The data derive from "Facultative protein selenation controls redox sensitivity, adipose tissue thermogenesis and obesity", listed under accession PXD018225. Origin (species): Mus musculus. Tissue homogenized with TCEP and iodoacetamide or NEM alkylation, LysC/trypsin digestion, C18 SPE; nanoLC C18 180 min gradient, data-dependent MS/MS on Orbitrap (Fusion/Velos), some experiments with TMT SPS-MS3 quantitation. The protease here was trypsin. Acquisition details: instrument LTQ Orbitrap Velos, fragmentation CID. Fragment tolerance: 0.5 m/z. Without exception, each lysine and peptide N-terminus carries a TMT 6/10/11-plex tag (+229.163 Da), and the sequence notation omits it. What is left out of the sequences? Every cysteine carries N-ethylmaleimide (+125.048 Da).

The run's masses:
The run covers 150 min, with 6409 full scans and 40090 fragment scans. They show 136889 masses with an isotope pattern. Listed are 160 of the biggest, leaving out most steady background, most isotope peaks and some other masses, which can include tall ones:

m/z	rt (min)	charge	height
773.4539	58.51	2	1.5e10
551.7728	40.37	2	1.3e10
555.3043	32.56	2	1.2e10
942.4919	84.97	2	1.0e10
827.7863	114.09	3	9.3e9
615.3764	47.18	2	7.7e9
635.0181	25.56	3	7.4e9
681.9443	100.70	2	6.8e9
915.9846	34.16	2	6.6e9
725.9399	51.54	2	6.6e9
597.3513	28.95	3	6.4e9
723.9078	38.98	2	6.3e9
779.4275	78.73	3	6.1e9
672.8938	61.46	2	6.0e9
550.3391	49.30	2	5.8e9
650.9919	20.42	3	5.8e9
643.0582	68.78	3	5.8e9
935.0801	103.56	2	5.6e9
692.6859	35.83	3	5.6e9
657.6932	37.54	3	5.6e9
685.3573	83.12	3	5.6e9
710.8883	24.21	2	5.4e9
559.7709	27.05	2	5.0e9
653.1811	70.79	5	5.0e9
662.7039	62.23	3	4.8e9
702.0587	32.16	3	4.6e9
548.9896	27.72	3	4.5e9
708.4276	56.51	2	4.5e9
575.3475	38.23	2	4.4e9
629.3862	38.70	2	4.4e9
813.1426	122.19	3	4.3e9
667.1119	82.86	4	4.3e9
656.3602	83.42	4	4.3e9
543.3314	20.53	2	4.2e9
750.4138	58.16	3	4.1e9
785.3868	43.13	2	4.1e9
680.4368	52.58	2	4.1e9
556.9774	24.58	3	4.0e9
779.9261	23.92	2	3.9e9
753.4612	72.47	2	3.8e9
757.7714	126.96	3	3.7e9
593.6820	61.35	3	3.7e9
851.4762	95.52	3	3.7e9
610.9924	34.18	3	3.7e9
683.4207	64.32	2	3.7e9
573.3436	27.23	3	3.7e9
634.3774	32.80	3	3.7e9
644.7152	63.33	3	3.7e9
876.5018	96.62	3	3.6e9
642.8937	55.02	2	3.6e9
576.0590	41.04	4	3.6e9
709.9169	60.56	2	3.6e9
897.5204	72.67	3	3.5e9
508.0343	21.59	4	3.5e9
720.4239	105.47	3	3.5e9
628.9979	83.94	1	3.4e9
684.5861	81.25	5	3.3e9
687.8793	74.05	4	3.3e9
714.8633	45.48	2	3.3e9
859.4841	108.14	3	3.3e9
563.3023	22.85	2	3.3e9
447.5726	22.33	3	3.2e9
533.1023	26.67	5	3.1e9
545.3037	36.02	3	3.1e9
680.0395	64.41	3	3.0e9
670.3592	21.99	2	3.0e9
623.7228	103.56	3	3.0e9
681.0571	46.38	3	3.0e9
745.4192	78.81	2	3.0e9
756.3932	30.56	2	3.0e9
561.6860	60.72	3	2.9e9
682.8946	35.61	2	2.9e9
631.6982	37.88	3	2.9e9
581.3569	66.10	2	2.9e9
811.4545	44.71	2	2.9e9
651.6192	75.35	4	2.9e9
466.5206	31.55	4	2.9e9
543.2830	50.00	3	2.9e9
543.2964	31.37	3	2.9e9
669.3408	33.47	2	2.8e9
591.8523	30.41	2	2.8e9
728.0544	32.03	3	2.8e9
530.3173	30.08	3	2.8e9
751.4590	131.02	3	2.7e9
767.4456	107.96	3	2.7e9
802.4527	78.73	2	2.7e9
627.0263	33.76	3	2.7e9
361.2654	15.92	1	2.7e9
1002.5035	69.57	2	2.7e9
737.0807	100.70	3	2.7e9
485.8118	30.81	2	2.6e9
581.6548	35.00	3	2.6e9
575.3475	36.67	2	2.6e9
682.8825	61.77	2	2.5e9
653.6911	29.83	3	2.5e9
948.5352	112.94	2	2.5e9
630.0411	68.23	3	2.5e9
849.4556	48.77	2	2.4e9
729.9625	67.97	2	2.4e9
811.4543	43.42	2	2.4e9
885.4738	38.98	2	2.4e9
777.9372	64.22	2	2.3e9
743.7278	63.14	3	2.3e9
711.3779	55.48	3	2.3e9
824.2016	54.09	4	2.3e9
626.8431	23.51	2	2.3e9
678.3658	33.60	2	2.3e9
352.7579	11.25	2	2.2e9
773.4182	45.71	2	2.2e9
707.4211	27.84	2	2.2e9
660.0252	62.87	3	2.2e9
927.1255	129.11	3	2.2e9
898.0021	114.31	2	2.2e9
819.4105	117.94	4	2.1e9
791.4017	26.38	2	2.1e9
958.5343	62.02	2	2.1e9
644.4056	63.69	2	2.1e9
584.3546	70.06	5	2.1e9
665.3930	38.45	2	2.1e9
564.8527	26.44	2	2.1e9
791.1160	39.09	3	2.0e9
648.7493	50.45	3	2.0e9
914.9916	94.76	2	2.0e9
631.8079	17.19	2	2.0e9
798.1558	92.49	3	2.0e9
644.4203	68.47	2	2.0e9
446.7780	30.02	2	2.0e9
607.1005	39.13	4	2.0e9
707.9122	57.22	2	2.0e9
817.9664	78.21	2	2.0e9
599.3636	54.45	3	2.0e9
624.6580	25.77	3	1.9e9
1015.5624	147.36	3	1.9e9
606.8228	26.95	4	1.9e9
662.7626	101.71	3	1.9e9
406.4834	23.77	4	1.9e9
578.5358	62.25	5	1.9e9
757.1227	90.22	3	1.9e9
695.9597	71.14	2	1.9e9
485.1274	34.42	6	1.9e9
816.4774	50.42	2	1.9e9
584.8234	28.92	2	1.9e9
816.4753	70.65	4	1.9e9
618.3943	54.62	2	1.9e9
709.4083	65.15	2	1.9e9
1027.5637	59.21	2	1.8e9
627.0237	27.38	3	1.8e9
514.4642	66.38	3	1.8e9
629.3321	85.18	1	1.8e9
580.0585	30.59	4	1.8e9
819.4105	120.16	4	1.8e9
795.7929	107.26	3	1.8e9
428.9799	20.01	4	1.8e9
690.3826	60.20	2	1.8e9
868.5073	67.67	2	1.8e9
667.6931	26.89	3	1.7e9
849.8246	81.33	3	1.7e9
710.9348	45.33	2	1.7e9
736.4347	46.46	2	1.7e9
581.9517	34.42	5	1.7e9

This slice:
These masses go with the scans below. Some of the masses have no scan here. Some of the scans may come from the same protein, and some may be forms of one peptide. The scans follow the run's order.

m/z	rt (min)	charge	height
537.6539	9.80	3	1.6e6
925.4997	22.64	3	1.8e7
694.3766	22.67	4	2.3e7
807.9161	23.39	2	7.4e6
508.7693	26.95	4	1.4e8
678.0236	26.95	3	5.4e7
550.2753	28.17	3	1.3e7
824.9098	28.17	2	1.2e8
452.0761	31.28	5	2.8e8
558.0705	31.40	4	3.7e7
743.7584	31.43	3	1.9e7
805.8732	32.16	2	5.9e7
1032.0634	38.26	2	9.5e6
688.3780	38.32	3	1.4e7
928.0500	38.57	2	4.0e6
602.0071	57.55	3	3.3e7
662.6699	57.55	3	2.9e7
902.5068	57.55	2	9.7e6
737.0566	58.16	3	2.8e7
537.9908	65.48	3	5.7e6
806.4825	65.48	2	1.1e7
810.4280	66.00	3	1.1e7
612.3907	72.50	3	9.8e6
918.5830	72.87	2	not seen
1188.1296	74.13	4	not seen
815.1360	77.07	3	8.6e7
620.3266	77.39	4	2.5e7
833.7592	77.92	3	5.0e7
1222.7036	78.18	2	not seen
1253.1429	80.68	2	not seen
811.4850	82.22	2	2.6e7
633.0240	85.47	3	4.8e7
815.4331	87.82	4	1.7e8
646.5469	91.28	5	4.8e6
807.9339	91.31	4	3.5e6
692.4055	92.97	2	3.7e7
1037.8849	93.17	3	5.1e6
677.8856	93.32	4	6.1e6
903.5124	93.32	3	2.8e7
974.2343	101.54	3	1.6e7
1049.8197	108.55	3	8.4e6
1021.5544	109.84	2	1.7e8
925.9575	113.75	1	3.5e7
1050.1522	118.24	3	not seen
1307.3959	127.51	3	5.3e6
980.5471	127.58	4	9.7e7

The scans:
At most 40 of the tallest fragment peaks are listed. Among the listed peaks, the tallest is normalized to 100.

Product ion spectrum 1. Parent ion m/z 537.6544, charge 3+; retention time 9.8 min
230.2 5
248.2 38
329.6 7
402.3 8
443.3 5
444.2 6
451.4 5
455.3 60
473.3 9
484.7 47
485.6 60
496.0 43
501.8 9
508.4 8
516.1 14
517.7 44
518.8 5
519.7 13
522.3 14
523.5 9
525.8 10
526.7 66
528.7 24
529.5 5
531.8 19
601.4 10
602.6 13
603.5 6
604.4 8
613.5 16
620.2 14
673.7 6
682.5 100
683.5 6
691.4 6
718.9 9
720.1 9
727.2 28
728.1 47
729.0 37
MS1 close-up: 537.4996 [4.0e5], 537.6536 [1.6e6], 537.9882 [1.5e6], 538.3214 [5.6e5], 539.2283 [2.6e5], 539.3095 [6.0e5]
ID: unidentified

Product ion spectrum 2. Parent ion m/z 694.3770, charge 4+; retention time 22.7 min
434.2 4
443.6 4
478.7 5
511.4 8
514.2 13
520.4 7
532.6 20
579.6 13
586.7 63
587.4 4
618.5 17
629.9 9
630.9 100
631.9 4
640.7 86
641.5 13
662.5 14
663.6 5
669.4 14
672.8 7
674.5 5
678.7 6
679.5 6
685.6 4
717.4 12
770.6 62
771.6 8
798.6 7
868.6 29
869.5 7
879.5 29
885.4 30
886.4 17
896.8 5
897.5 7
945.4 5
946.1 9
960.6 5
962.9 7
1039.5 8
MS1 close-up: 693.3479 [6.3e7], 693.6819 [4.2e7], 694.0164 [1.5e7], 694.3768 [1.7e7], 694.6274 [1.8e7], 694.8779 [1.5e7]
ID: SSPPATDPGPVPSSPSQEPPTKR - high
Protein: UBX domain-containing protein 1 (Ubxn1, Q922Y1)
Matched peaks: 514.2 = y12+++ or y2-H2O+, 532.6 = y2+, 579.6 = y14+++, 586.7 = y8++, 618.5 = b11++, 630.9 = y16+++, 669.4 = b5+, 678.7 = y10++, 770.6 = y12++, 868.6 = y14++, 885.4 = b7+, 886.4 = b7+ iso1, 1039.5 = b9+

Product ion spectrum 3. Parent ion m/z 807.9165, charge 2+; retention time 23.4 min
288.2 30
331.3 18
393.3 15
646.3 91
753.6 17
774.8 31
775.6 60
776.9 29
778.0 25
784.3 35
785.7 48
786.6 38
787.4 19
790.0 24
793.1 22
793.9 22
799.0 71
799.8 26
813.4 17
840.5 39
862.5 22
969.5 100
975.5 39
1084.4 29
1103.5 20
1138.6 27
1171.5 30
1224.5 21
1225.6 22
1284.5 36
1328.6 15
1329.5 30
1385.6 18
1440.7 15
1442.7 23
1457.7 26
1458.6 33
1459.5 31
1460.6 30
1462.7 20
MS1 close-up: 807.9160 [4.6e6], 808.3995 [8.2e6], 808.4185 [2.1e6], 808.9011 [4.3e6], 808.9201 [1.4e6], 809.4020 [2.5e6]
ID: TLSDESIYSSQR - very high
Protein: Signal-induced proliferation-associated 1-like protein 1 (Sipa1l1, Q8C0T5)
Matched peaks: 331.3 = b1+, 646.3 = b4+, 799.0 = parent-H2O++, 840.5 = y7+, 862.5 = b6+, 969.5 = y8+, 975.5 = b7+, 1084.4 = y9+, 1138.6 = b8+, 1171.5 = y10+, 1225.6 = b9+, 1284.5 = y11+, 1440.7 = b11+

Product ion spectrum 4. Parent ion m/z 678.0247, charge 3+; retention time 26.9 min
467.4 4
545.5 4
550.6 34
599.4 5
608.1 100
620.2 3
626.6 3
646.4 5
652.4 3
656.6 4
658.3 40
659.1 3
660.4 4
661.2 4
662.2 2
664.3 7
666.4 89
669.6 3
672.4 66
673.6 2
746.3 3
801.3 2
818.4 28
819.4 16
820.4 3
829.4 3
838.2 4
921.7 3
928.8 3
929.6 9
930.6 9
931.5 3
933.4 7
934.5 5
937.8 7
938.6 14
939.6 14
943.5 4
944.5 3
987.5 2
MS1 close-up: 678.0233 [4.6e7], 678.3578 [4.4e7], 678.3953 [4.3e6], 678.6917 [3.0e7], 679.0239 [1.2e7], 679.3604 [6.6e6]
ID: MWRDDREQFYK - high
Protein: Ubiquitin-conjugating enzyme E2 G2 (Ube2g2, P60605)
Matched peaks: 467.4 = b5++, 545.5 = b6++, 550.6 = y6++, 608.1 = y7++, 672.4 = parent-H2O+++, 801.3 = b4-NH3+, 818.4 = b4+, 819.4 = b4+ iso1, 933.4 = b5+, 934.5 = b5+ iso1, 943.5 = y5+, 944.5 = y5+ iso1

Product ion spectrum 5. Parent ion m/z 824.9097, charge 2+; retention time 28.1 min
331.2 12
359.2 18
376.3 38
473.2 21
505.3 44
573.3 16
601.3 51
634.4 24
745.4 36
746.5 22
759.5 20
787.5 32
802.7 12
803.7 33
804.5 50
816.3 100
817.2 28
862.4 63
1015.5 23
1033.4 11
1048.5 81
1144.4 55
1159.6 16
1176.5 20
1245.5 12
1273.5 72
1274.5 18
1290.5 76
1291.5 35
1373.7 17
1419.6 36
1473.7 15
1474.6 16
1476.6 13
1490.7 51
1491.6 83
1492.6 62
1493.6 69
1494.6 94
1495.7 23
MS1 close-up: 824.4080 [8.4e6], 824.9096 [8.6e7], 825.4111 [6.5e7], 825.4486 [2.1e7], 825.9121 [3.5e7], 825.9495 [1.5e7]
ID: ENQWCEEK - very high
Protein: S-phase kinase-associated protein 1 (Skp1, Q9WTX5)
Matched peaks: 331.2 = a1+, 359.2 = b1+, 376.3 = y1+, 473.2 = b2+, 505.3 = y2+, 573.3 = a3+, 601.3 = b3+, 634.4 = y3+, 759.5 = a4+, 787.5 = b4+, 816.3 = parent-H2O++, 862.4 = y4+, 1015.5 = b5+, 1048.5 = y5+, 1144.4 = b6+, 1159.6 = y6-NH3+, 1176.5 = y6+, 1245.5 = a7+, 1273.5 = b7+, 1274.5 = b7+ iso1, 1290.5 = y7+, 1291.5 = y7+ iso1

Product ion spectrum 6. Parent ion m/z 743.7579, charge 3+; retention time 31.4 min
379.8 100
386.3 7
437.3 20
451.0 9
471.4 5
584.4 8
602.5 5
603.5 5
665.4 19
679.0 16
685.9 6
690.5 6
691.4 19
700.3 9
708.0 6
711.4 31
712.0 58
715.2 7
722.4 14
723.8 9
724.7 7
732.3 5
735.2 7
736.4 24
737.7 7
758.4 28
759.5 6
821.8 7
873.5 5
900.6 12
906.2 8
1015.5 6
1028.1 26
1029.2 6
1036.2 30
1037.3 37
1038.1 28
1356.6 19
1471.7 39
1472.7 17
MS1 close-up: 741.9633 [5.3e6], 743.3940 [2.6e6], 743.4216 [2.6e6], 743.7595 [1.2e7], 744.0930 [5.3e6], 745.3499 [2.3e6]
ID: KIAELCDDPKER - very high
Protein: Vinculin (Vcl, Q64727)
Matched peaks: 379.8 = y4++, 386.3 = b3++, 437.3 = y5++, 451.0 = b4++, 665.4 = y8++, 679.0 = b7++, 685.9 = b11+++, 700.3 = b2+, 736.4 = b8++, 737.7 = parent-H2O+++, 758.4 = y4+, 759.5 = y4+ iso1, 821.8 = y11++, 873.5 = y5+, 900.6 = b4+, 1028.1 = b11++, 1356.6 = b7+, 1471.7 = b8+, 1472.7 = b8+ iso1

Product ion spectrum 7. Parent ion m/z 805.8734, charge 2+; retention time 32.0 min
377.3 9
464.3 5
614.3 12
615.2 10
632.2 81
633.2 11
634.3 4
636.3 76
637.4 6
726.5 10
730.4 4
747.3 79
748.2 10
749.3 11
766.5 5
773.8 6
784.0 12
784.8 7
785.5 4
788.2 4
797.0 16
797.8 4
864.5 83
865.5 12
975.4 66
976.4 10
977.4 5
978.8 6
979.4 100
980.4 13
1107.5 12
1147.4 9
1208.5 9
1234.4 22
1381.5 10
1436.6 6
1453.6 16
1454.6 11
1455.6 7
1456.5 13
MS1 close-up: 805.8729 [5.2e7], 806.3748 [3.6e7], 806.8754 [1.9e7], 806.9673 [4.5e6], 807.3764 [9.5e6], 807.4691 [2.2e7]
ID: FSGDLDDQTCR - very high
Protein: Lupus La protein homolog (Ssb, P32067)
Matched peaks: 377.3 = b1+, 464.3 = b2+, 614.3 = y4-H2O+, 632.2 = y4+, 633.2 = y4+ iso1, 636.3 = b4+, 637.4 = b4+ iso1, 747.3 = y5+, 748.2 = y5+ iso1, 749.3 = b5+, 797.0 = parent-H2O++, 864.5 = b6+, 865.5 = b6+ iso1, 975.4 = y7+, 976.4 = y7+ iso1, 979.4 = b7+, 980.4 = b7+ iso1, 1107.5 = b8+, 1147.4 = y9+, 1208.5 = b9+, 1234.4 = y10+, 1436.6 = b10+

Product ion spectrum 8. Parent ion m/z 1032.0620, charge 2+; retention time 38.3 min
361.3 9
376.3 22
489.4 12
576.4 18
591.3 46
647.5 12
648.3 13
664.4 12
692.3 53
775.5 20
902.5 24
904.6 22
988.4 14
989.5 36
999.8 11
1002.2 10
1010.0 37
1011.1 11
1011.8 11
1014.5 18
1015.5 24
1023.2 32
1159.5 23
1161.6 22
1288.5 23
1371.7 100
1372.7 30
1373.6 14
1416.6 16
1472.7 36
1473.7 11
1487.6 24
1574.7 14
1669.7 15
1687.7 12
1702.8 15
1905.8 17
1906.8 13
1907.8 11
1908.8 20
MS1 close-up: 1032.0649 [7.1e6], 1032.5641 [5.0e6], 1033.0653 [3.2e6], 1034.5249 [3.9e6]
ID: MTETPIQEEQASIK - very high
Protein: Ran-binding protein 10 (Ranbp10, Q6VN19)
Matched peaks: 361.3 = b1+, 376.3 = y1+, 489.4 = y2+, 576.4 = y3+, 591.3 = b3+, 647.5 = y4+, 664.4 = a4+, 692.3 = b4+, 775.5 = y5+, 902.5 = b6+, 904.6 = y6+, 1015.5 = y7-H2O+, 1023.2 = parent-H2O++, 1159.5 = b8+, 1161.6 = y8+, 1288.5 = b9+, 1371.7 = y10+, 1372.7 = y10+ iso1, 1416.6 = b10+, 1472.7 = y11+, 1473.7 = y11+ iso1, 1487.6 = b11+, 1574.7 = b12+, 1669.7 = b13-H2O+, 1687.7 = b13+, 1702.8 = y13+

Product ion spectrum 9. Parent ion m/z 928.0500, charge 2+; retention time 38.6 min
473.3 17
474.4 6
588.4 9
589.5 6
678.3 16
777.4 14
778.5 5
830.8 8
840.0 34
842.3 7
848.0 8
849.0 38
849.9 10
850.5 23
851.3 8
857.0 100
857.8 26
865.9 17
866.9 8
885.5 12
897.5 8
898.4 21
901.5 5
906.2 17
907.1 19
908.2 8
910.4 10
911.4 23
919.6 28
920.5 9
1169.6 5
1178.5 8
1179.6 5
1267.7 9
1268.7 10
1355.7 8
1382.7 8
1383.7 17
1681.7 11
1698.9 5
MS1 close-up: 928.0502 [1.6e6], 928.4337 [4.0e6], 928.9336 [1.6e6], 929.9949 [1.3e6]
ID: SRDVPSFGPPIPK - high
Protein: Signal-induced proliferation-associated 1-like protein 1 (Sipa1l1, Q8C0T5)
Matched peaks: 473.3 = b2+ or y2+, 588.4 = b3+, 1267.7 = y10+

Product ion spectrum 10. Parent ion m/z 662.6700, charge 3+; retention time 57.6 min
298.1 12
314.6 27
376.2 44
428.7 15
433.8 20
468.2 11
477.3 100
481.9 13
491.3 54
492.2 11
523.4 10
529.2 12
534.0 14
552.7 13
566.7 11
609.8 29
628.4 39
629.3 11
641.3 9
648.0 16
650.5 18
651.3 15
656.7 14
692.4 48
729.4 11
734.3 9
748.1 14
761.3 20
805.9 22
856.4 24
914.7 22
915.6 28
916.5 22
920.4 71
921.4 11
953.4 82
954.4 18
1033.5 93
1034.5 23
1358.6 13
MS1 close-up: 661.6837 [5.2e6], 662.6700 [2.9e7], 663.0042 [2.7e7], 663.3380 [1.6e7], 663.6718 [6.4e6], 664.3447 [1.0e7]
ID: GELYCLPCHDK - very high
Protein: LIM and senescent cell antigen-like-containing domain protein 1 (Lims1, Q99JW4) (or a close relative)
Matched peaks: 314.6 = y3++, 376.2 = y1+, 428.7 = y4++, 468.2 = y5-H2O++, 477.3 = y5++, 491.3 = y2+, 492.2 = y2+ iso1, 529.2 = b3+, 534.0 = y6++, 628.4 = y3+, 629.3 = y3+ iso1, 648.0 = y7++, 656.7 = parent-H2O+++, 692.4 = b4+, 729.4 = y8++, 748.1 = b9++, 805.9 = b10++, 856.4 = y4+, 920.4 = b5+, 921.4 = b5+ iso1, 953.4 = y5+, 954.4 = y5+ iso1, 1033.5 = b6+, 1034.5 = b6+ iso1, 1358.6 = b8+

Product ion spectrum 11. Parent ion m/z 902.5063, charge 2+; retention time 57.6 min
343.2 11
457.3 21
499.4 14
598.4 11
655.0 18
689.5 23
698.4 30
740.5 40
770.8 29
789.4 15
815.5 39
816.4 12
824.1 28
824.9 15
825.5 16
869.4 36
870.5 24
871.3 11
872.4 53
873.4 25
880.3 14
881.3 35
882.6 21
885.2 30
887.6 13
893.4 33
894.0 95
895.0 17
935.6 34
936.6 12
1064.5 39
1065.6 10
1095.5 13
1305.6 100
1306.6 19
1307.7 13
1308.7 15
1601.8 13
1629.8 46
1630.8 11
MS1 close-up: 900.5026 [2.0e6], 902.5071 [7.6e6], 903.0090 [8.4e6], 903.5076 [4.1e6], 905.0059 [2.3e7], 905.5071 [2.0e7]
ID: IRPLPEEMLSYAR - very high
Protein: Exosome complex component 10 (Exosc10, P56960)
Matched peaks: 343.2 = b1+, 499.4 = b2+, 598.4 = b8++, 655.0 = b9++, 698.4 = b10++, 740.5 = y6+, 789.4 = b5-NH3+, 815.5 = b12++, 869.4 = y7+, 870.5 = y7+ iso1, 893.4 = parent-H2O++, 935.6 = b6+, 936.6 = b6+ iso1, 1064.5 = b7+, 1065.6 = b7+ iso1, 1095.5 = y9+, 1305.6 = y11+, 1306.6 = y11+ iso1, 1308.7 = b9+, 1601.8 = a12+, 1629.8 = b12+, 1630.8 = b12+ iso1

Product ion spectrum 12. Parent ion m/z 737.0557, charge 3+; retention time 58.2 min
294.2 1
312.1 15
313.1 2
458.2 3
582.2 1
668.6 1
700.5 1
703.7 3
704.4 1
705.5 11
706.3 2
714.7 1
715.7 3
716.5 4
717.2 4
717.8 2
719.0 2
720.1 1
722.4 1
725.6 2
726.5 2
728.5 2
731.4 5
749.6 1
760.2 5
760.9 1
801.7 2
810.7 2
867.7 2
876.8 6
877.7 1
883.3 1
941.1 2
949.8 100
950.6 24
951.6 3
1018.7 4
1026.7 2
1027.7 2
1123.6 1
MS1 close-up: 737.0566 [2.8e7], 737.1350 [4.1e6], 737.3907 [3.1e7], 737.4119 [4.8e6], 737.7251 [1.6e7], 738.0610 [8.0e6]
ID: VEVRPMMYVALTYDHR - high
Protein: Dihydrolipoyllysine-residue succinyltransferase component of 2-oxoglutarate dehydrogenase complex, mitochondrial (Dlst, Q9D2G2)
Matched peaks: 312.1 = y2+, 458.2 = b2+, 703.7 = b10++, 760.2 = b11++, 876.8 = y14++, 949.8 = b14++

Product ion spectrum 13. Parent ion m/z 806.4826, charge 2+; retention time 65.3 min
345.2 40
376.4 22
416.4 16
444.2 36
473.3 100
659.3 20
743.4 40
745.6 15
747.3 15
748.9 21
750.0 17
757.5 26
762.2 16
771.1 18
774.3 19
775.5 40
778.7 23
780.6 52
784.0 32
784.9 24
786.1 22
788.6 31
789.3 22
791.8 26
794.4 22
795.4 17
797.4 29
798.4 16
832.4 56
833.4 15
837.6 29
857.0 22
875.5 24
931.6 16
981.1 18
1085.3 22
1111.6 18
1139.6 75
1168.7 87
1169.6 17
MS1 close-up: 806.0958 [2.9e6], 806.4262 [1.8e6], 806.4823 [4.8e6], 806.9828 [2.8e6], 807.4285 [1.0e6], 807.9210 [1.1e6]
ID: DVPSFGPPIPK - very high
Protein: Signal-induced proliferation-associated 1-like protein 1 (Sipa1l1, Q8C0T5)
Matched peaks: 345.2 = b1+, 376.4 = y1+, 416.4 = a2+, 444.2 = b2+, 473.3 = y2+, 757.5 = b5-H2O+, 775.5 = b5+, 780.6 = y5+, 797.4 = parent-H2O++, 832.4 = b6+, 833.4 = b6+ iso1, 837.6 = y6+, 1111.6 = a9+, 1139.6 = b9+, 1168.7 = y9+, 1169.6 = y9+ iso1

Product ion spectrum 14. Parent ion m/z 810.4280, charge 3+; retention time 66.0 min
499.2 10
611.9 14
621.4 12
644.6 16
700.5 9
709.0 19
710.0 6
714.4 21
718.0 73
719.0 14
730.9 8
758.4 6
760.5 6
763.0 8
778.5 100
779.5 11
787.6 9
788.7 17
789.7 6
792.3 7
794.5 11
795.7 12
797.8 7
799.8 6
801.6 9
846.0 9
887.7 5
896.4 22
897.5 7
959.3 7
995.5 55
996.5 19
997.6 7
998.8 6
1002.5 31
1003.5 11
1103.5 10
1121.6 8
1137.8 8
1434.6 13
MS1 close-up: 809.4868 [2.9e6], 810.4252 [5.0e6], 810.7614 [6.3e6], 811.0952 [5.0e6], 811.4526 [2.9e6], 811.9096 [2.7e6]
ID: GNGYFQVPPHTPVIFGEAGGR - high
Protein: WD repeat-containing protein 48 (Wdr48, Q8BH57)
Matched peaks: 611.9 = y12-H2O++, 709.0 = y14-H2O++ or y20-H2O+++, 714.4 = b11++, 718.0 = y14++, 758.4 = y15-H2O++, 763.0 = b12++, 896.4 = b6+, 897.5 = b6+ iso1, 995.5 = b7+, 996.5 = b7+ iso1, 1002.5 = y10+, 1003.5 = y10+ iso1, 1103.5 = y11+, 1434.6 = y14+

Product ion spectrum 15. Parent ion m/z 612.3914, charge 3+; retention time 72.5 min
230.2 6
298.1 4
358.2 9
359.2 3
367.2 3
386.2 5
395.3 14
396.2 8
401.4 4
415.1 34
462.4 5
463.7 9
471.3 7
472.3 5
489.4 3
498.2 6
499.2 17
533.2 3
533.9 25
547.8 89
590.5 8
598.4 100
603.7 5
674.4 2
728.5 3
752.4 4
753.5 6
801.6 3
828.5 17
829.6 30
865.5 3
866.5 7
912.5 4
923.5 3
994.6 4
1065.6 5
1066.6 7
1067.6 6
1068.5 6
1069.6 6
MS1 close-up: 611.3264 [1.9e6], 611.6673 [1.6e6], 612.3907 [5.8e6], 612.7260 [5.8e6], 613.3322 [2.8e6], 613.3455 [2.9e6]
ID: SVAIGALAPLSHLK - high
Protein: Immunoglobulin superfamily containing leucine-rich repeat protein (Islr, Q6GU68)
Matched peaks: 358.2 = y1-H2O+, 462.4 = y6++, 471.3 = y2-H2O+, 489.4 = y2+, 728.5 = b6+, 912.5 = b8+, 923.5 = y6+, 994.6 = y7+

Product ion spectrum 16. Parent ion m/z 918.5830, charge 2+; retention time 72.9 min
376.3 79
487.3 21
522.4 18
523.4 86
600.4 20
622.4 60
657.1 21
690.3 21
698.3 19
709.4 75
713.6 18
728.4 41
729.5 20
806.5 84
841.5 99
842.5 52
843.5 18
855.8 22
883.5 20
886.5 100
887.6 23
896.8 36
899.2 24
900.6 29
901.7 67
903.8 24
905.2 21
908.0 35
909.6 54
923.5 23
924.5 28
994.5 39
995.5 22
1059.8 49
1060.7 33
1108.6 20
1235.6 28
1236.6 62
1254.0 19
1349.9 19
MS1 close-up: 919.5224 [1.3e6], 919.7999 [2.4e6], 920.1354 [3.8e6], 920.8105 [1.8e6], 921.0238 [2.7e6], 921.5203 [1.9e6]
ID: SVAIGALAPLSHLK isolated at M+1 - very high
Protein: Immunoglobulin superfamily containing leucine-rich repeat protein (Islr, Q6GU68)
Matched peaks: 376.3 = y1+, 487.3 = b3+, 600.4 = b4+, 657.1 = b5+, 713.6 = y4+, 728.4 = b6+, 729.5 = b6+ iso1, 841.5 = b7+, 842.5 = b7+ iso1, 923.5 = y6+, 994.5 = y7+, 995.5 = y7+ iso1, 1235.6 = y10+

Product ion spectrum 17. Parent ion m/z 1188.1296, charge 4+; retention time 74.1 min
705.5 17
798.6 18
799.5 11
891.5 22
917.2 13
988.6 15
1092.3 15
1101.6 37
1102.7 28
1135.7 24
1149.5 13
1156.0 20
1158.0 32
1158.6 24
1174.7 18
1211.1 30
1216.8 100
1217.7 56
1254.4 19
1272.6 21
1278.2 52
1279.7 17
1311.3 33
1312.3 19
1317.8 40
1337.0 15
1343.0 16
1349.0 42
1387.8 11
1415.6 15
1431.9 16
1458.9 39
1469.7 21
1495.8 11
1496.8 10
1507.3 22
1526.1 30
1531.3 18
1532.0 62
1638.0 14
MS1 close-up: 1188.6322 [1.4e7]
ID: IINLDNESQTTSSSNNEKPEQEKEEDIAVLAEEK isolated at M+1 - moderate
Protein: WD repeat-containing protein 48 (Wdr48, Q8BH57), if the peptide is right
Matched peaks: 705.5 = y4+, 798.6 = b5+, 799.5 = b5+ iso1, 988.6 = y7+, 1101.6 = y8+, 1102.7 = y8+ iso1, 1135.7 = b24+++, 1216.8 = y9+, 1254.4 = b27+++, 1278.2 = b28+++, 1311.3 = b29+++, 1317.8 = y29+++, 1337.0 = y17++, 1349.0 = b30+++, 1415.6 = b32+++, 1431.9 = y32+++, 1469.7 = y33+++, 1638.0 = b23++

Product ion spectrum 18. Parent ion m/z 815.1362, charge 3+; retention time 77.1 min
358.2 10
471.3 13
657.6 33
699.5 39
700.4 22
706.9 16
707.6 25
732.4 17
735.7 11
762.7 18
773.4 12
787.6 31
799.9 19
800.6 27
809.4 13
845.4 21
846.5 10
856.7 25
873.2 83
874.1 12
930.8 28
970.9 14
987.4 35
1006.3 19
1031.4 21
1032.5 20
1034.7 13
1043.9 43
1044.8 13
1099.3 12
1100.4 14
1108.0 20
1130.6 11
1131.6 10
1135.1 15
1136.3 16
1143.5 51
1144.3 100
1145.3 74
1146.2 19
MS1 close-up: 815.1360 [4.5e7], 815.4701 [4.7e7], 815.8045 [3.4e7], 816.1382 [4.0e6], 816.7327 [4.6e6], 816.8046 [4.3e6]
ID: QILDEAGKVGELCAGK - very high
Protein: Vinculin (Vcl, Q64727)
Matched peaks: 358.2 = b1+, 471.3 = b2+, 657.6 = b8++, 699.5 = b4+, 700.4 = b4+ iso1, 706.9 = b9++, 732.4 = y4+, 735.7 = b10++ or y9-H2O++, 773.4 = y10++, 809.4 = parent-H2O+++, 845.4 = y5+, 846.5 = y5+ iso1, 856.7 = b12++, 873.2 = y12++, 930.8 = y13++, 970.9 = b13++, 987.4 = y14++, 1006.3 = b14++, 1031.4 = y7+, 1034.7 = b15++ or y15-H2O++, 1043.9 = y15++, 1130.6 = y8+

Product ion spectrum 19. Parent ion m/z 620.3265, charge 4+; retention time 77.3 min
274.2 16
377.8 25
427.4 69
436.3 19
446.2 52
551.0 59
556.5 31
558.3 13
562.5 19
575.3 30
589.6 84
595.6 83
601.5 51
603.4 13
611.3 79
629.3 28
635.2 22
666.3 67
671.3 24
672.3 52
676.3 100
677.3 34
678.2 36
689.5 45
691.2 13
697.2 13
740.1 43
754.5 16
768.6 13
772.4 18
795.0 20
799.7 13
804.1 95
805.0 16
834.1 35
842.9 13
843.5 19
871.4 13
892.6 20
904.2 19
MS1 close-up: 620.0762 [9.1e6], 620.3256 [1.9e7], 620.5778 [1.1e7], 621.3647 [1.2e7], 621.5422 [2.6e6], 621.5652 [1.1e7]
ID: NDVITVQTPAFAESVTEGDVR isolated at M+1 - very high
Protein: Dihydrolipoyllysine-residue succinyltransferase component of 2-oxoglutarate dehydrogenase complex, mitochondrial (Dlst, Q9D2G2)
Matched peaks: 274.2 = y2+, 446.2 = y4+, 558.3 = b3+, 575.3 = y5+, 635.2 = b10++, 671.3 = b4+, 676.3 = y6+, 677.3 = y6+ iso1, 689.5 = y13++, 740.1 = y14++, 754.5 = b5-H2O+, 772.4 = b5+, 795.0 = y15-H2O++, 799.7 = b13-H2O++, 804.1 = y15++, 871.4 = b6+, 892.6 = b15-H2O++, 904.2 = y17++

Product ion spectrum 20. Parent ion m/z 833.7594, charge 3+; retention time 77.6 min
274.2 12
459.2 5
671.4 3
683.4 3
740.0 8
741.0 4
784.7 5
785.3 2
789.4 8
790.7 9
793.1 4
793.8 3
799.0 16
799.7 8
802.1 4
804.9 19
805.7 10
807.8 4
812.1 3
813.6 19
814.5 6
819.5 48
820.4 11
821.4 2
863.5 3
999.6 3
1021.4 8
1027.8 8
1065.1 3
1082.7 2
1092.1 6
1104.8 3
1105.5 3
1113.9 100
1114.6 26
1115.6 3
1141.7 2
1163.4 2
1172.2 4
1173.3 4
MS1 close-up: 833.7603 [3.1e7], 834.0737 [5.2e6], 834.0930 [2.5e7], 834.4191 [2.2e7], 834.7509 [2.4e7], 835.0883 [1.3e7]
ID: NDVITVQTPAFAESVTEGDVR plus a sodium ion in place of a proton (+21.982 Da), site not determined - low
Protein: Dihydrolipoyllysine-residue succinyltransferase component of 2-oxoglutarate dehydrogenase complex, mitochondrial (Dlst, Q9D2G2), if the peptide is right
Matched peaks: 274.2 = y2+, 459.2 = b2+, 671.4 = b4+, 819.5 = b13++, 999.6 = b7+, 1021.4 = y19++, 1027.8 = b17++, 1082.7 = b8-H2O+, 1104.8 = b19-H2O++, 1113.9 = b19++

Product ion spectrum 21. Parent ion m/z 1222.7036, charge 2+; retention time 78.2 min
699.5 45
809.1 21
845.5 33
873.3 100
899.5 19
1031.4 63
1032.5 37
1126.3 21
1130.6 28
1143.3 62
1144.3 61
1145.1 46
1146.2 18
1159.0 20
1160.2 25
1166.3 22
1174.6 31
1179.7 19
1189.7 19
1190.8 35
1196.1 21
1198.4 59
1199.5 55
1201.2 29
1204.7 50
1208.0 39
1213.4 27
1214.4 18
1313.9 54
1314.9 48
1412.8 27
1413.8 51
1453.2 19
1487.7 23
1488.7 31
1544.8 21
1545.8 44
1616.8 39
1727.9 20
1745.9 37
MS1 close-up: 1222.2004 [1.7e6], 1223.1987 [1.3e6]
ID: QILDEAGKVGELCAGK isolated at M+1 - high
Protein: Vinculin (Vcl, Q64727)
Matched peaks: 699.5 = b4+, 845.5 = y5+, 873.3 = y12++, 899.5 = b6+, 1031.4 = y7+, 1032.5 = y7+ iso1, 1130.6 = y8+, 1213.4 = parent-H2O++, 1313.9 = b8+, 1314.9 = b8+ iso1, 1412.8 = b9+, 1487.7 = y9+, 1544.8 = y10+, 1727.9 = y12-NH3+

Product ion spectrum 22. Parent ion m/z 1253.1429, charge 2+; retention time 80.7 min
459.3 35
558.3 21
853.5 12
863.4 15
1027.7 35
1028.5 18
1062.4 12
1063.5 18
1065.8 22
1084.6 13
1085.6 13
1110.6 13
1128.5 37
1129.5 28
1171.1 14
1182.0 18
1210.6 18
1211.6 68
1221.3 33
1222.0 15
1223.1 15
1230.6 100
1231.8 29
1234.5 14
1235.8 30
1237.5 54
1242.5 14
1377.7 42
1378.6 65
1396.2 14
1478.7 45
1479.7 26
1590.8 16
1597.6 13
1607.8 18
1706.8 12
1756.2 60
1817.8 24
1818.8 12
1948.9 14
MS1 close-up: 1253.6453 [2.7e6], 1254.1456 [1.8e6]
ID: NDVIT[+27.9949]VQTPAFAESVTEGDVR - very low
Protein: Dihydrolipoyllysine-residue succinyltransferase component of 2-oxoglutarate dehydrogenase complex, mitochondrial (Dlst, Q9D2G2), if the peptide is right
Matched peaks: 459.3 = b2+, 558.3 = b3+, 853.5 = y16++, 1027.7 = b7+, 1028.5 = b7+ iso1, 1062.4 = y10+, 1110.6 = b8-H2O+, 1128.5 = b8+, 1129.5 = b8+ iso1, 1377.7 = y13+, 1478.7 = y14+, 1479.7 = y14+ iso1, 1817.8 = y17-NH3+, 1818.8 = y17-NH3+ iso1

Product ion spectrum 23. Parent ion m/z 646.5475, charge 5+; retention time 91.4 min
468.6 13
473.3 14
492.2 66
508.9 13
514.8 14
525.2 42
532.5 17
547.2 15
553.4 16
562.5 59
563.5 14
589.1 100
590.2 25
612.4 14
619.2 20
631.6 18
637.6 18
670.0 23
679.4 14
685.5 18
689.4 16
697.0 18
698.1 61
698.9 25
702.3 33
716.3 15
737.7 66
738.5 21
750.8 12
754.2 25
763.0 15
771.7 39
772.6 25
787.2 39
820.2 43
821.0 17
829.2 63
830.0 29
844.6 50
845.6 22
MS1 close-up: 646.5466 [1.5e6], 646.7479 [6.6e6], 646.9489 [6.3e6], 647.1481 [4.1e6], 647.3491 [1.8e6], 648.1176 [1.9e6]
ID: EMSEKLPEAVDFGTLPSLHFVHMR - high
Protein: G-rich sequence factor 1 (Grsf1, Q8C5Q4)
Matched peaks: 532.5 = b5++, 562.5 = y9++, 589.1 = b6++, 637.6 = b7++, 689.4 = y5+, 698.1 = y12++, 737.7 = b9++, 771.7 = y13++, 787.2 = b10++, 829.2 = y14++, 844.6 = b11++

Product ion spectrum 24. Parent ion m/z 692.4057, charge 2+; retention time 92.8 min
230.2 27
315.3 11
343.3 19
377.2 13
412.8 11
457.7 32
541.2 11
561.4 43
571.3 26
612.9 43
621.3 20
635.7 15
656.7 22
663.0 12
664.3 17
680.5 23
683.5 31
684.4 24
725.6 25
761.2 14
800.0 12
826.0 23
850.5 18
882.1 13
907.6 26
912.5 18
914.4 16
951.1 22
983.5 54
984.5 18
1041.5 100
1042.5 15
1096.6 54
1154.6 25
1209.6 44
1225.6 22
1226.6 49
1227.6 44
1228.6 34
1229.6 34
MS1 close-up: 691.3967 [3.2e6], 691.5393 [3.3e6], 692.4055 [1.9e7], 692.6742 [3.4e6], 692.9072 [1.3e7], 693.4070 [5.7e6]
ID: LGGNICALLR - very high
Protein: Phosphomevalonate kinase (Pmvk, Q9D1G2)
Matched peaks: 315.3 = a1+, 343.3 = b1+, 571.3 = b4+, 683.5 = parent-H2O++, 912.5 = b6+, 983.5 = b7+, 984.5 = y8+, 1041.5 = y9+, 1042.5 = y9+ iso1, 1096.6 = b8+, 1209.6 = b9+

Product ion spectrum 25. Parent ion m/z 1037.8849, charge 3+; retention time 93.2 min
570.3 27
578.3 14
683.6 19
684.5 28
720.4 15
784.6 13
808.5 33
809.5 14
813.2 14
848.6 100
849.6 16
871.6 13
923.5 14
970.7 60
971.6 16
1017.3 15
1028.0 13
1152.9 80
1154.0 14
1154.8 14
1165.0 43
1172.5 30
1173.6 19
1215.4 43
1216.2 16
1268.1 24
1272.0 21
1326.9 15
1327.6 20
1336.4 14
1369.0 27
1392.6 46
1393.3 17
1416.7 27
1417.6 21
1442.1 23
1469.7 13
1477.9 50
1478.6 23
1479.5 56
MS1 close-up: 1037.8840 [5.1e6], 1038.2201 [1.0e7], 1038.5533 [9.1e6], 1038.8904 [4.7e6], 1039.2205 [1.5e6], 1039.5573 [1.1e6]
ID: VLQLTSWDEDAWASKDTEAMK - very high
Protein: Vinculin (Vcl, Q64727)
Matched peaks: 570.3 = b3+, 578.3 = y3+, 684.5 = y8++, 784.6 = b5+, 808.5 = y5+, 809.5 = y5+ iso1, 813.2 = y10++, 848.6 = y11++, 871.6 = b6+, 923.5 = y6+, 970.7 = y13++, 1028.0 = y14++, 1152.9 = b16++, 1165.0 = y16++, 1172.5 = b8+, 1173.6 = b8+ iso1, 1215.4 = y17++, 1268.1 = b18++, 1272.0 = y18++, 1369.0 = b20++, 1392.6 = y20++, 1416.7 = b10+, 1417.6 = b10+ iso1, 1469.7 = b11-H2O+

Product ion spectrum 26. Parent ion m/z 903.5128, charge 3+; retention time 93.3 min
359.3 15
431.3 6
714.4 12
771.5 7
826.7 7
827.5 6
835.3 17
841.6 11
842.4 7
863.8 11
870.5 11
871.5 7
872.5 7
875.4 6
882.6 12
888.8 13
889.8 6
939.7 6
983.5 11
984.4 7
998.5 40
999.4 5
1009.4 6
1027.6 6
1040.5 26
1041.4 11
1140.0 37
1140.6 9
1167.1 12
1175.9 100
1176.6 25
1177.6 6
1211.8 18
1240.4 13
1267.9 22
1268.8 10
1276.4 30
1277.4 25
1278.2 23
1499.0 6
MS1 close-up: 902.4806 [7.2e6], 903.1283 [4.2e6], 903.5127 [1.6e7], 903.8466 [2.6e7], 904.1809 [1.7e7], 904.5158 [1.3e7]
ID: GGSPGEGVLGPPPPPRPVPFLDALR - very high
Protein: Integrator complex subunit 5 (Ints5, Q8CHT3)
Matched peaks: 359.3 = y3+, 431.3 = b3+, 714.4 = b6+, 771.5 = b7+, 835.3 = y15++, 841.6 = b16++, 863.8 = y16++, 870.5 = b8+, 871.5 = b8+ iso1, 939.7 = b18++, 983.5 = b9+, 984.4 = b9+ iso1, 998.5 = y19++, 1027.6 = y9+, 1040.5 = b10+, 1041.4 = b10+ iso1, 1140.0 = y22++, 1167.1 = b22-NH3++ or b22-H2O++, 1175.9 = b22++, 1211.8 = y24++, 1267.9 = b24++

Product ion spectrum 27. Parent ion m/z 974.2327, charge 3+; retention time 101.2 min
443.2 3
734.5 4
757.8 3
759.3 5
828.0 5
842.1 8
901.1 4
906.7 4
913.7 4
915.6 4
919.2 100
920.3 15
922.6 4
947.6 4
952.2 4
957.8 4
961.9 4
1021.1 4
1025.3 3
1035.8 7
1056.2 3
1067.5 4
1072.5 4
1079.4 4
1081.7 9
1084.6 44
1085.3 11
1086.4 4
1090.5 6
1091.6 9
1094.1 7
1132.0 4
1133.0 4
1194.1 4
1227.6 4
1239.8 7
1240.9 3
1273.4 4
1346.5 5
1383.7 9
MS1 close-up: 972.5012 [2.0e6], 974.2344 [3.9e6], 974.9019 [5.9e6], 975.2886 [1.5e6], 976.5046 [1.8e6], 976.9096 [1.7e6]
ID: NVTNTPIDPSGKFPFISLASK - high
Protein: Signal-induced proliferation-associated 1-like protein 1 (Sipa1l1, Q8C0T5)
Matched peaks: 443.2 = b2+, 734.5 = y5+, 759.3 = b5+, 842.1 = b12++, 915.6 = b13++, 919.2 = y13++, 1067.5 = b8-NH3+, 1081.7 = y16++, 1084.6 = b8+, 1091.6 = y8+, 1094.1 = b16++, 1194.1 = b18++, 1239.8 = y19++, 1273.4 = b20++

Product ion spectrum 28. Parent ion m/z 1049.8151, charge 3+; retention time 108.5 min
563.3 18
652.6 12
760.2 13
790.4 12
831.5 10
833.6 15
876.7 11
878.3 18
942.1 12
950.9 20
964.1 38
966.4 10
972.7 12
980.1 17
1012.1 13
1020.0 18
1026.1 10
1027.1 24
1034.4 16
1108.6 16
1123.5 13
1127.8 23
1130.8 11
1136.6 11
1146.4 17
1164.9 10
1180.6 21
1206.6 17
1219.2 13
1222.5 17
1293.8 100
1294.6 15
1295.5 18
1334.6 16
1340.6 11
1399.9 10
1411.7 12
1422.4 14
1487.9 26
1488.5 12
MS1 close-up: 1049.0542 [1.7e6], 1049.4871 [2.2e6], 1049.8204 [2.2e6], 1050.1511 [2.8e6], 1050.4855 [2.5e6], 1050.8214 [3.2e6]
ID: EAQNTCAM[+15.9949]LTTFNEVDMSNIQEMR isolated at M+1 - moderate
Protein: Dihydrolipoyllysine-residue succinyltransferase component of 2-oxoglutarate dehydrogenase complex, mitochondrial (Dlst, Q9D2G2), if the peptide is right
Matched peaks: 563.3 = y4+, 790.4 = y6+, 964.1 = y16++, 1123.5 = y9+, 1222.5 = y10+, 1295.5 = y21++, 1334.6 = y11-NH3+

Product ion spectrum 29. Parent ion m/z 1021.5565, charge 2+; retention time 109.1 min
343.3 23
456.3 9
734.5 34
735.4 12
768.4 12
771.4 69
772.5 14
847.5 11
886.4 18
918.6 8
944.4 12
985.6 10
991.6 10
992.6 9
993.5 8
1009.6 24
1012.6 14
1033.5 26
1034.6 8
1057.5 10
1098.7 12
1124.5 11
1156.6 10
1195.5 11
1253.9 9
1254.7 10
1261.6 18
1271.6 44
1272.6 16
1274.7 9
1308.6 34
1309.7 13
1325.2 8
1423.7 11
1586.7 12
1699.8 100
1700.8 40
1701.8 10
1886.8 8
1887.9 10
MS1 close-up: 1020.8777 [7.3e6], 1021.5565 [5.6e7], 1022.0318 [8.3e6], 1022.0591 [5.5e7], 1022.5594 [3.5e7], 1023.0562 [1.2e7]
ID: LPCIYLVDSGGANLPR - high
Protein: Methylcrotonoyl-CoA carboxylase beta chain, mitochondrial (Mccc2, Q3ULD5)
Matched peaks: 343.3 = b1+, 771.4 = y8+, 772.5 = y8+ iso1, 886.4 = y9+, 944.4 = b5+, 985.6 = y10+, 1012.6 = parent-H2O++, 1057.5 = b6+, 1098.7 = y11+, 1156.6 = b7+, 1261.6 = y12+, 1271.6 = b8+, 1272.6 = b8+ iso1, 1699.8 = y15+, 1700.8 = y15+ iso1

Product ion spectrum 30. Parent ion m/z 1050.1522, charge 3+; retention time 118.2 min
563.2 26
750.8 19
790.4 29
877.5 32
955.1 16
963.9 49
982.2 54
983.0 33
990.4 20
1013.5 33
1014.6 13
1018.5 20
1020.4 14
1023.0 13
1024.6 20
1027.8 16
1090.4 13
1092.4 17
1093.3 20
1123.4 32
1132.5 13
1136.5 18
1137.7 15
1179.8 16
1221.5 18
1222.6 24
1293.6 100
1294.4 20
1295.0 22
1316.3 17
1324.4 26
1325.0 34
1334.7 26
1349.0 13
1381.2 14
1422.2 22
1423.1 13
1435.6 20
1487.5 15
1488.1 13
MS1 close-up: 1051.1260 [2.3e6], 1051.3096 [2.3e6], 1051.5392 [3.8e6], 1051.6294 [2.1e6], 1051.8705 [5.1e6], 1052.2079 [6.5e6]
ID: EAQNTCAM[+15.9949]LTTFNEVDMSNIQEMR isolated at M+2 - low or EAQNTCAMLTTFNEVDM[+15.9949]SNIQEMR isolated at M+2 - very low
Protein: Dihydrolipoyllysine-residue succinyltransferase component of 2-oxoglutarate dehydrogenase complex, mitochondrial (Dlst, Q9D2G2), if the peptide is right
Matched peaks (top candidate): 563.2 = y4+, 790.4 = y6+, 877.5 = y7+, 990.4 = y8-H2O+, 1123.4 = y9+, 1222.6 = y10+, 1295.0 = y21++

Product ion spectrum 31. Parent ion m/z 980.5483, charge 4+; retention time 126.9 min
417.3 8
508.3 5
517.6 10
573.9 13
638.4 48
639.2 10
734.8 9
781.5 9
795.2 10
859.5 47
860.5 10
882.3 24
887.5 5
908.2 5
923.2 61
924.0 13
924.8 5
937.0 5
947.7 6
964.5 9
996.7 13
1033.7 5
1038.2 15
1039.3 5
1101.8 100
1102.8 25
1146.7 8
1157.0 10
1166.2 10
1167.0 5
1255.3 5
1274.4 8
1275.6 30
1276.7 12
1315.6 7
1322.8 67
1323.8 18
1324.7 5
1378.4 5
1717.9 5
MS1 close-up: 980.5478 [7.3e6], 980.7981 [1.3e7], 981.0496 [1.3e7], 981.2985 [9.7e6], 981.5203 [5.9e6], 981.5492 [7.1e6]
ID: KMDVTIEPSEEPLFPADELYGIVGANLKR - high
Protein: Methylcrotonoyl-CoA carboxylase beta chain, mitochondrial (Mccc2, Q3ULD5)
Matched peaks: 417.3 = b3++, 517.6 = b5++, 573.9 = b6++, 638.4 = b7++, 734.8 = y18+++, 781.5 = y12++, 795.2 = b10++, 859.5 = b11++, 882.3 = y22+++, 887.5 = y6+, 908.2 = b12++, 923.2 = y15++, 964.5 = b13++, 996.7 = y16++ or y25+++, 1033.7 = b5+, 1038.2 = b14++, 1101.8 = y18++, 1146.7 = b6+, 1157.0 = y9+, 1166.2 = y19++, 1274.4 = y21++, 1275.6 = b7+, 1276.7 = b7+ iso1, 1322.8 = y22++, 1378.4 = y23-H2O++, 1717.9 = b11+

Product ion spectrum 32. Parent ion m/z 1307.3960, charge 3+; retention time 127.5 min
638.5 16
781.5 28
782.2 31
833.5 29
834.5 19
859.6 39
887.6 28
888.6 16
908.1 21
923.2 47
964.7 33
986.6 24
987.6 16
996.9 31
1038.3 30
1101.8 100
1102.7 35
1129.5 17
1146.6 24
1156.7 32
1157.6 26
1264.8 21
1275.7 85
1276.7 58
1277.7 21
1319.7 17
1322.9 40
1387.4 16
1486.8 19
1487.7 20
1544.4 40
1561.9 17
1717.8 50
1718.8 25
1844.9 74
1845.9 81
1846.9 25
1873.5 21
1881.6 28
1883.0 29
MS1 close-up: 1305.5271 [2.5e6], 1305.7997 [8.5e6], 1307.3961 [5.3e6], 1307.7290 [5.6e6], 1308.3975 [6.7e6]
ID: KMDVTIEPSEEPLFPADELYGIVGANLKR isolated at M+1 - high
Protein: Methylcrotonoyl-CoA carboxylase beta chain, mitochondrial (Mccc2, Q3ULD5)
Matched peaks: 638.5 = b7++, 781.5 = y12++, 833.5 = b3+, 834.5 = b3+ iso1, 859.6 = b11++, 887.6 = y6+, 888.6 = y6+ iso1, 908.1 = b12++, 923.2 = y15++, 964.7 = b13++, 986.6 = y7+, 987.6 = y7+ iso1, 996.9 = y16++ or y25+++, 1038.3 = b14++, 1101.8 = y18++, 1129.5 = b6-NH3+, 1146.6 = b6+, 1156.7 = y9+, 1157.6 = y9+ iso1, 1275.7 = b7+, 1276.7 = b7+ iso1, 1319.7 = y10+, 1322.9 = y22++, 1387.4 = y23++, 1561.9 = y12+, 1717.8 = b11+, 1718.8 = b11+ iso1, 1844.9 = y15+, 1845.9 = y15+ iso1

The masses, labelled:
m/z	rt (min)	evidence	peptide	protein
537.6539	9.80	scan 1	unassigned	-
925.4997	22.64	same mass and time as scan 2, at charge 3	SSPPATDPGPVPSSPSQEPPTKR	Ubxn1
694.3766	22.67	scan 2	SSPPATDPGPVPSSPSQEPPTKR	Ubxn1
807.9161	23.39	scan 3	TLSDESIYSSQR	Sipa1l1
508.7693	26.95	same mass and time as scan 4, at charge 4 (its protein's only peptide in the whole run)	MWRDDREQFYK	Ube2g2 (rests on one peptide)
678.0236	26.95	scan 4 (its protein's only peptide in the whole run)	MWRDDREQFYK	Ube2g2 (rests on one peptide)
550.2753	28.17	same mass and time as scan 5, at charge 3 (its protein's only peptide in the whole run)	ENQWCEEK	Skp1 (rests on one peptide)
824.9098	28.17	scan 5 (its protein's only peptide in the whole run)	ENQWCEEK	Skp1 (rests on one peptide)
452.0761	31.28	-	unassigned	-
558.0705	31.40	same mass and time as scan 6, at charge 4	KIAELCDDPKER	Vcl
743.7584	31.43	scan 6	KIAELCDDPKER	Vcl
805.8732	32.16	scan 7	FSGDLDDQTCR	Ssb
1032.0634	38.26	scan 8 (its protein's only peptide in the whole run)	MTETPIQEEQASIK	Ranbp10 (rests on one peptide)
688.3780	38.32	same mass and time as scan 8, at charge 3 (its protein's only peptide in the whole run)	MTETPIQEEQASIK	Ranbp10 (rests on one peptide)
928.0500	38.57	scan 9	SRDVPSFGPPIPK	Sipa1l1
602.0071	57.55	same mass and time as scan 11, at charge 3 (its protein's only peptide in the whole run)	IRPLPEEMLSYAR	Exosc10 (rests on one peptide)
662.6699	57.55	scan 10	GELYCLPCHDK	Lims1 (or a close relative)
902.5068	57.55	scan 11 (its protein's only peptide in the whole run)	IRPLPEEMLSYAR	Exosc10 (rests on one peptide)
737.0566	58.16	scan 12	VEVRPMMYVALTYDHR	Dlst
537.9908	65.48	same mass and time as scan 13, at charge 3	DVPSFGPPIPK	Sipa1l1
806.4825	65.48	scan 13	DVPSFGPPIPK	Sipa1l1
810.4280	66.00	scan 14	GNGYFQVPPHTPVIFGEAGGR	Wdr48
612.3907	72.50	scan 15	SVAIGALAPLSHLK	Islr
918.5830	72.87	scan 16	SVAIGALAPLSHLK isolated at M+1	Islr
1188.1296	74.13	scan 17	IINLDNESQTTSSSNNEKPEQEKEEDIAVLAEEK isolated at M+1 (uncertain)	Wdr48, if the peptide is right
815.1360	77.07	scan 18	QILDEAGKVGELCAGK	Vcl
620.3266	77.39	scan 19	NDVITVQTPAFAESVTEGDVR isolated at M+1	Dlst
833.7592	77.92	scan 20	NDVITVQTPAFAESVTEGDVR + a sodium ion in place of a proton (+21.982 Da) (site open) (only a guess)	Dlst, if the peptide is right
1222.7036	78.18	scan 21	QILDEAGKVGELCAGK isolated at M+1	Vcl
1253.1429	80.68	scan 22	NDVIT[+27.9949]VQTPAFAESVTEGDVR (only a guess)	Dlst, if the peptide is right
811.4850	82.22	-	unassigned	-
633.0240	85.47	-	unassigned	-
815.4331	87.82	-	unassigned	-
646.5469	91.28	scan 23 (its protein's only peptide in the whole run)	EMSEKLPEAVDFGTLPSLHFVHMR	Grsf1 (rests on one peptide)
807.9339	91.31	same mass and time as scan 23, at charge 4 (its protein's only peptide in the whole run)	EMSEKLPEAVDFGTLPSLHFVHMR	Grsf1 (rests on one peptide)
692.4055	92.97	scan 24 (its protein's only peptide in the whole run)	LGGNICALLR	Pmvk (rests on one peptide)
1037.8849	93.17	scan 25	VLQLTSWDEDAWASKDTEAMK	Vcl
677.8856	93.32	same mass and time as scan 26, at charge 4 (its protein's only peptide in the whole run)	GGSPGEGVLGPPPPPRPVPFLDALR	Ints5 (rests on one peptide)
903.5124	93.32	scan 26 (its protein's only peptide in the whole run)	GGSPGEGVLGPPPPPRPVPFLDALR	Ints5 (rests on one peptide)
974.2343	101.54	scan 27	NVTNTPIDPSGKFPFISLASK	Sipa1l1
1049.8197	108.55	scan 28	EAQNTCAM[+15.9949]LTTFNEVDMSNIQEMR isolated at M+1 (uncertain)	Dlst, if the peptide is right
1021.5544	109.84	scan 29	LPCIYLVDSGGANLPR	Mccc2
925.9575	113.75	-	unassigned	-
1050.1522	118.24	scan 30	EAQNTCAM[+15.9949]LTTFNEVDMSNIQEMR isolated at M+2 (uncertain)	Dlst, if the peptide is right
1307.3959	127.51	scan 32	KMDVTIEPSEEPLFPADELYGIVGANLKR isolated at M+1	Mccc2
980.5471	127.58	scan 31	KMDVTIEPSEEPLFPADELYGIVGANLKR	Mccc2

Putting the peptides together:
- Scans 3, 9, 13 and 27: 4 peptides of Signal-induced proliferation-associated 1-like protein 1 (Sipa1l1, Q8C0T5). These scans cover residues 758-770, 820-840 and 1562-1573 of its 1782 residues.
- Scans 6, 18, 21 and 25: 3 peptides of Vinculin (Vcl, Q64727). These scans cover residues 247-267, 301-316 and 417-428 of its 1066 residues.
- Scans 12 and 19: 2 peptides of Dihydrolipoyllysine-residue succinyltransferase component of 2-oxoglutarate dehydrogenase complex, mitochondrial (Dlst, Q9D2G2). These scans cover residues 69-89 and 411-426 of its 454 residues. Scans 20, 22, 28 and 30 may belong here too.
- Scans 29, 31 and 32: 2 peptides of Methylcrotonoyl-CoA carboxylase beta chain, mitochondrial (Mccc2, Q3ULD5). These scans cover residues 165-180 and 299-327 of its 563 residues.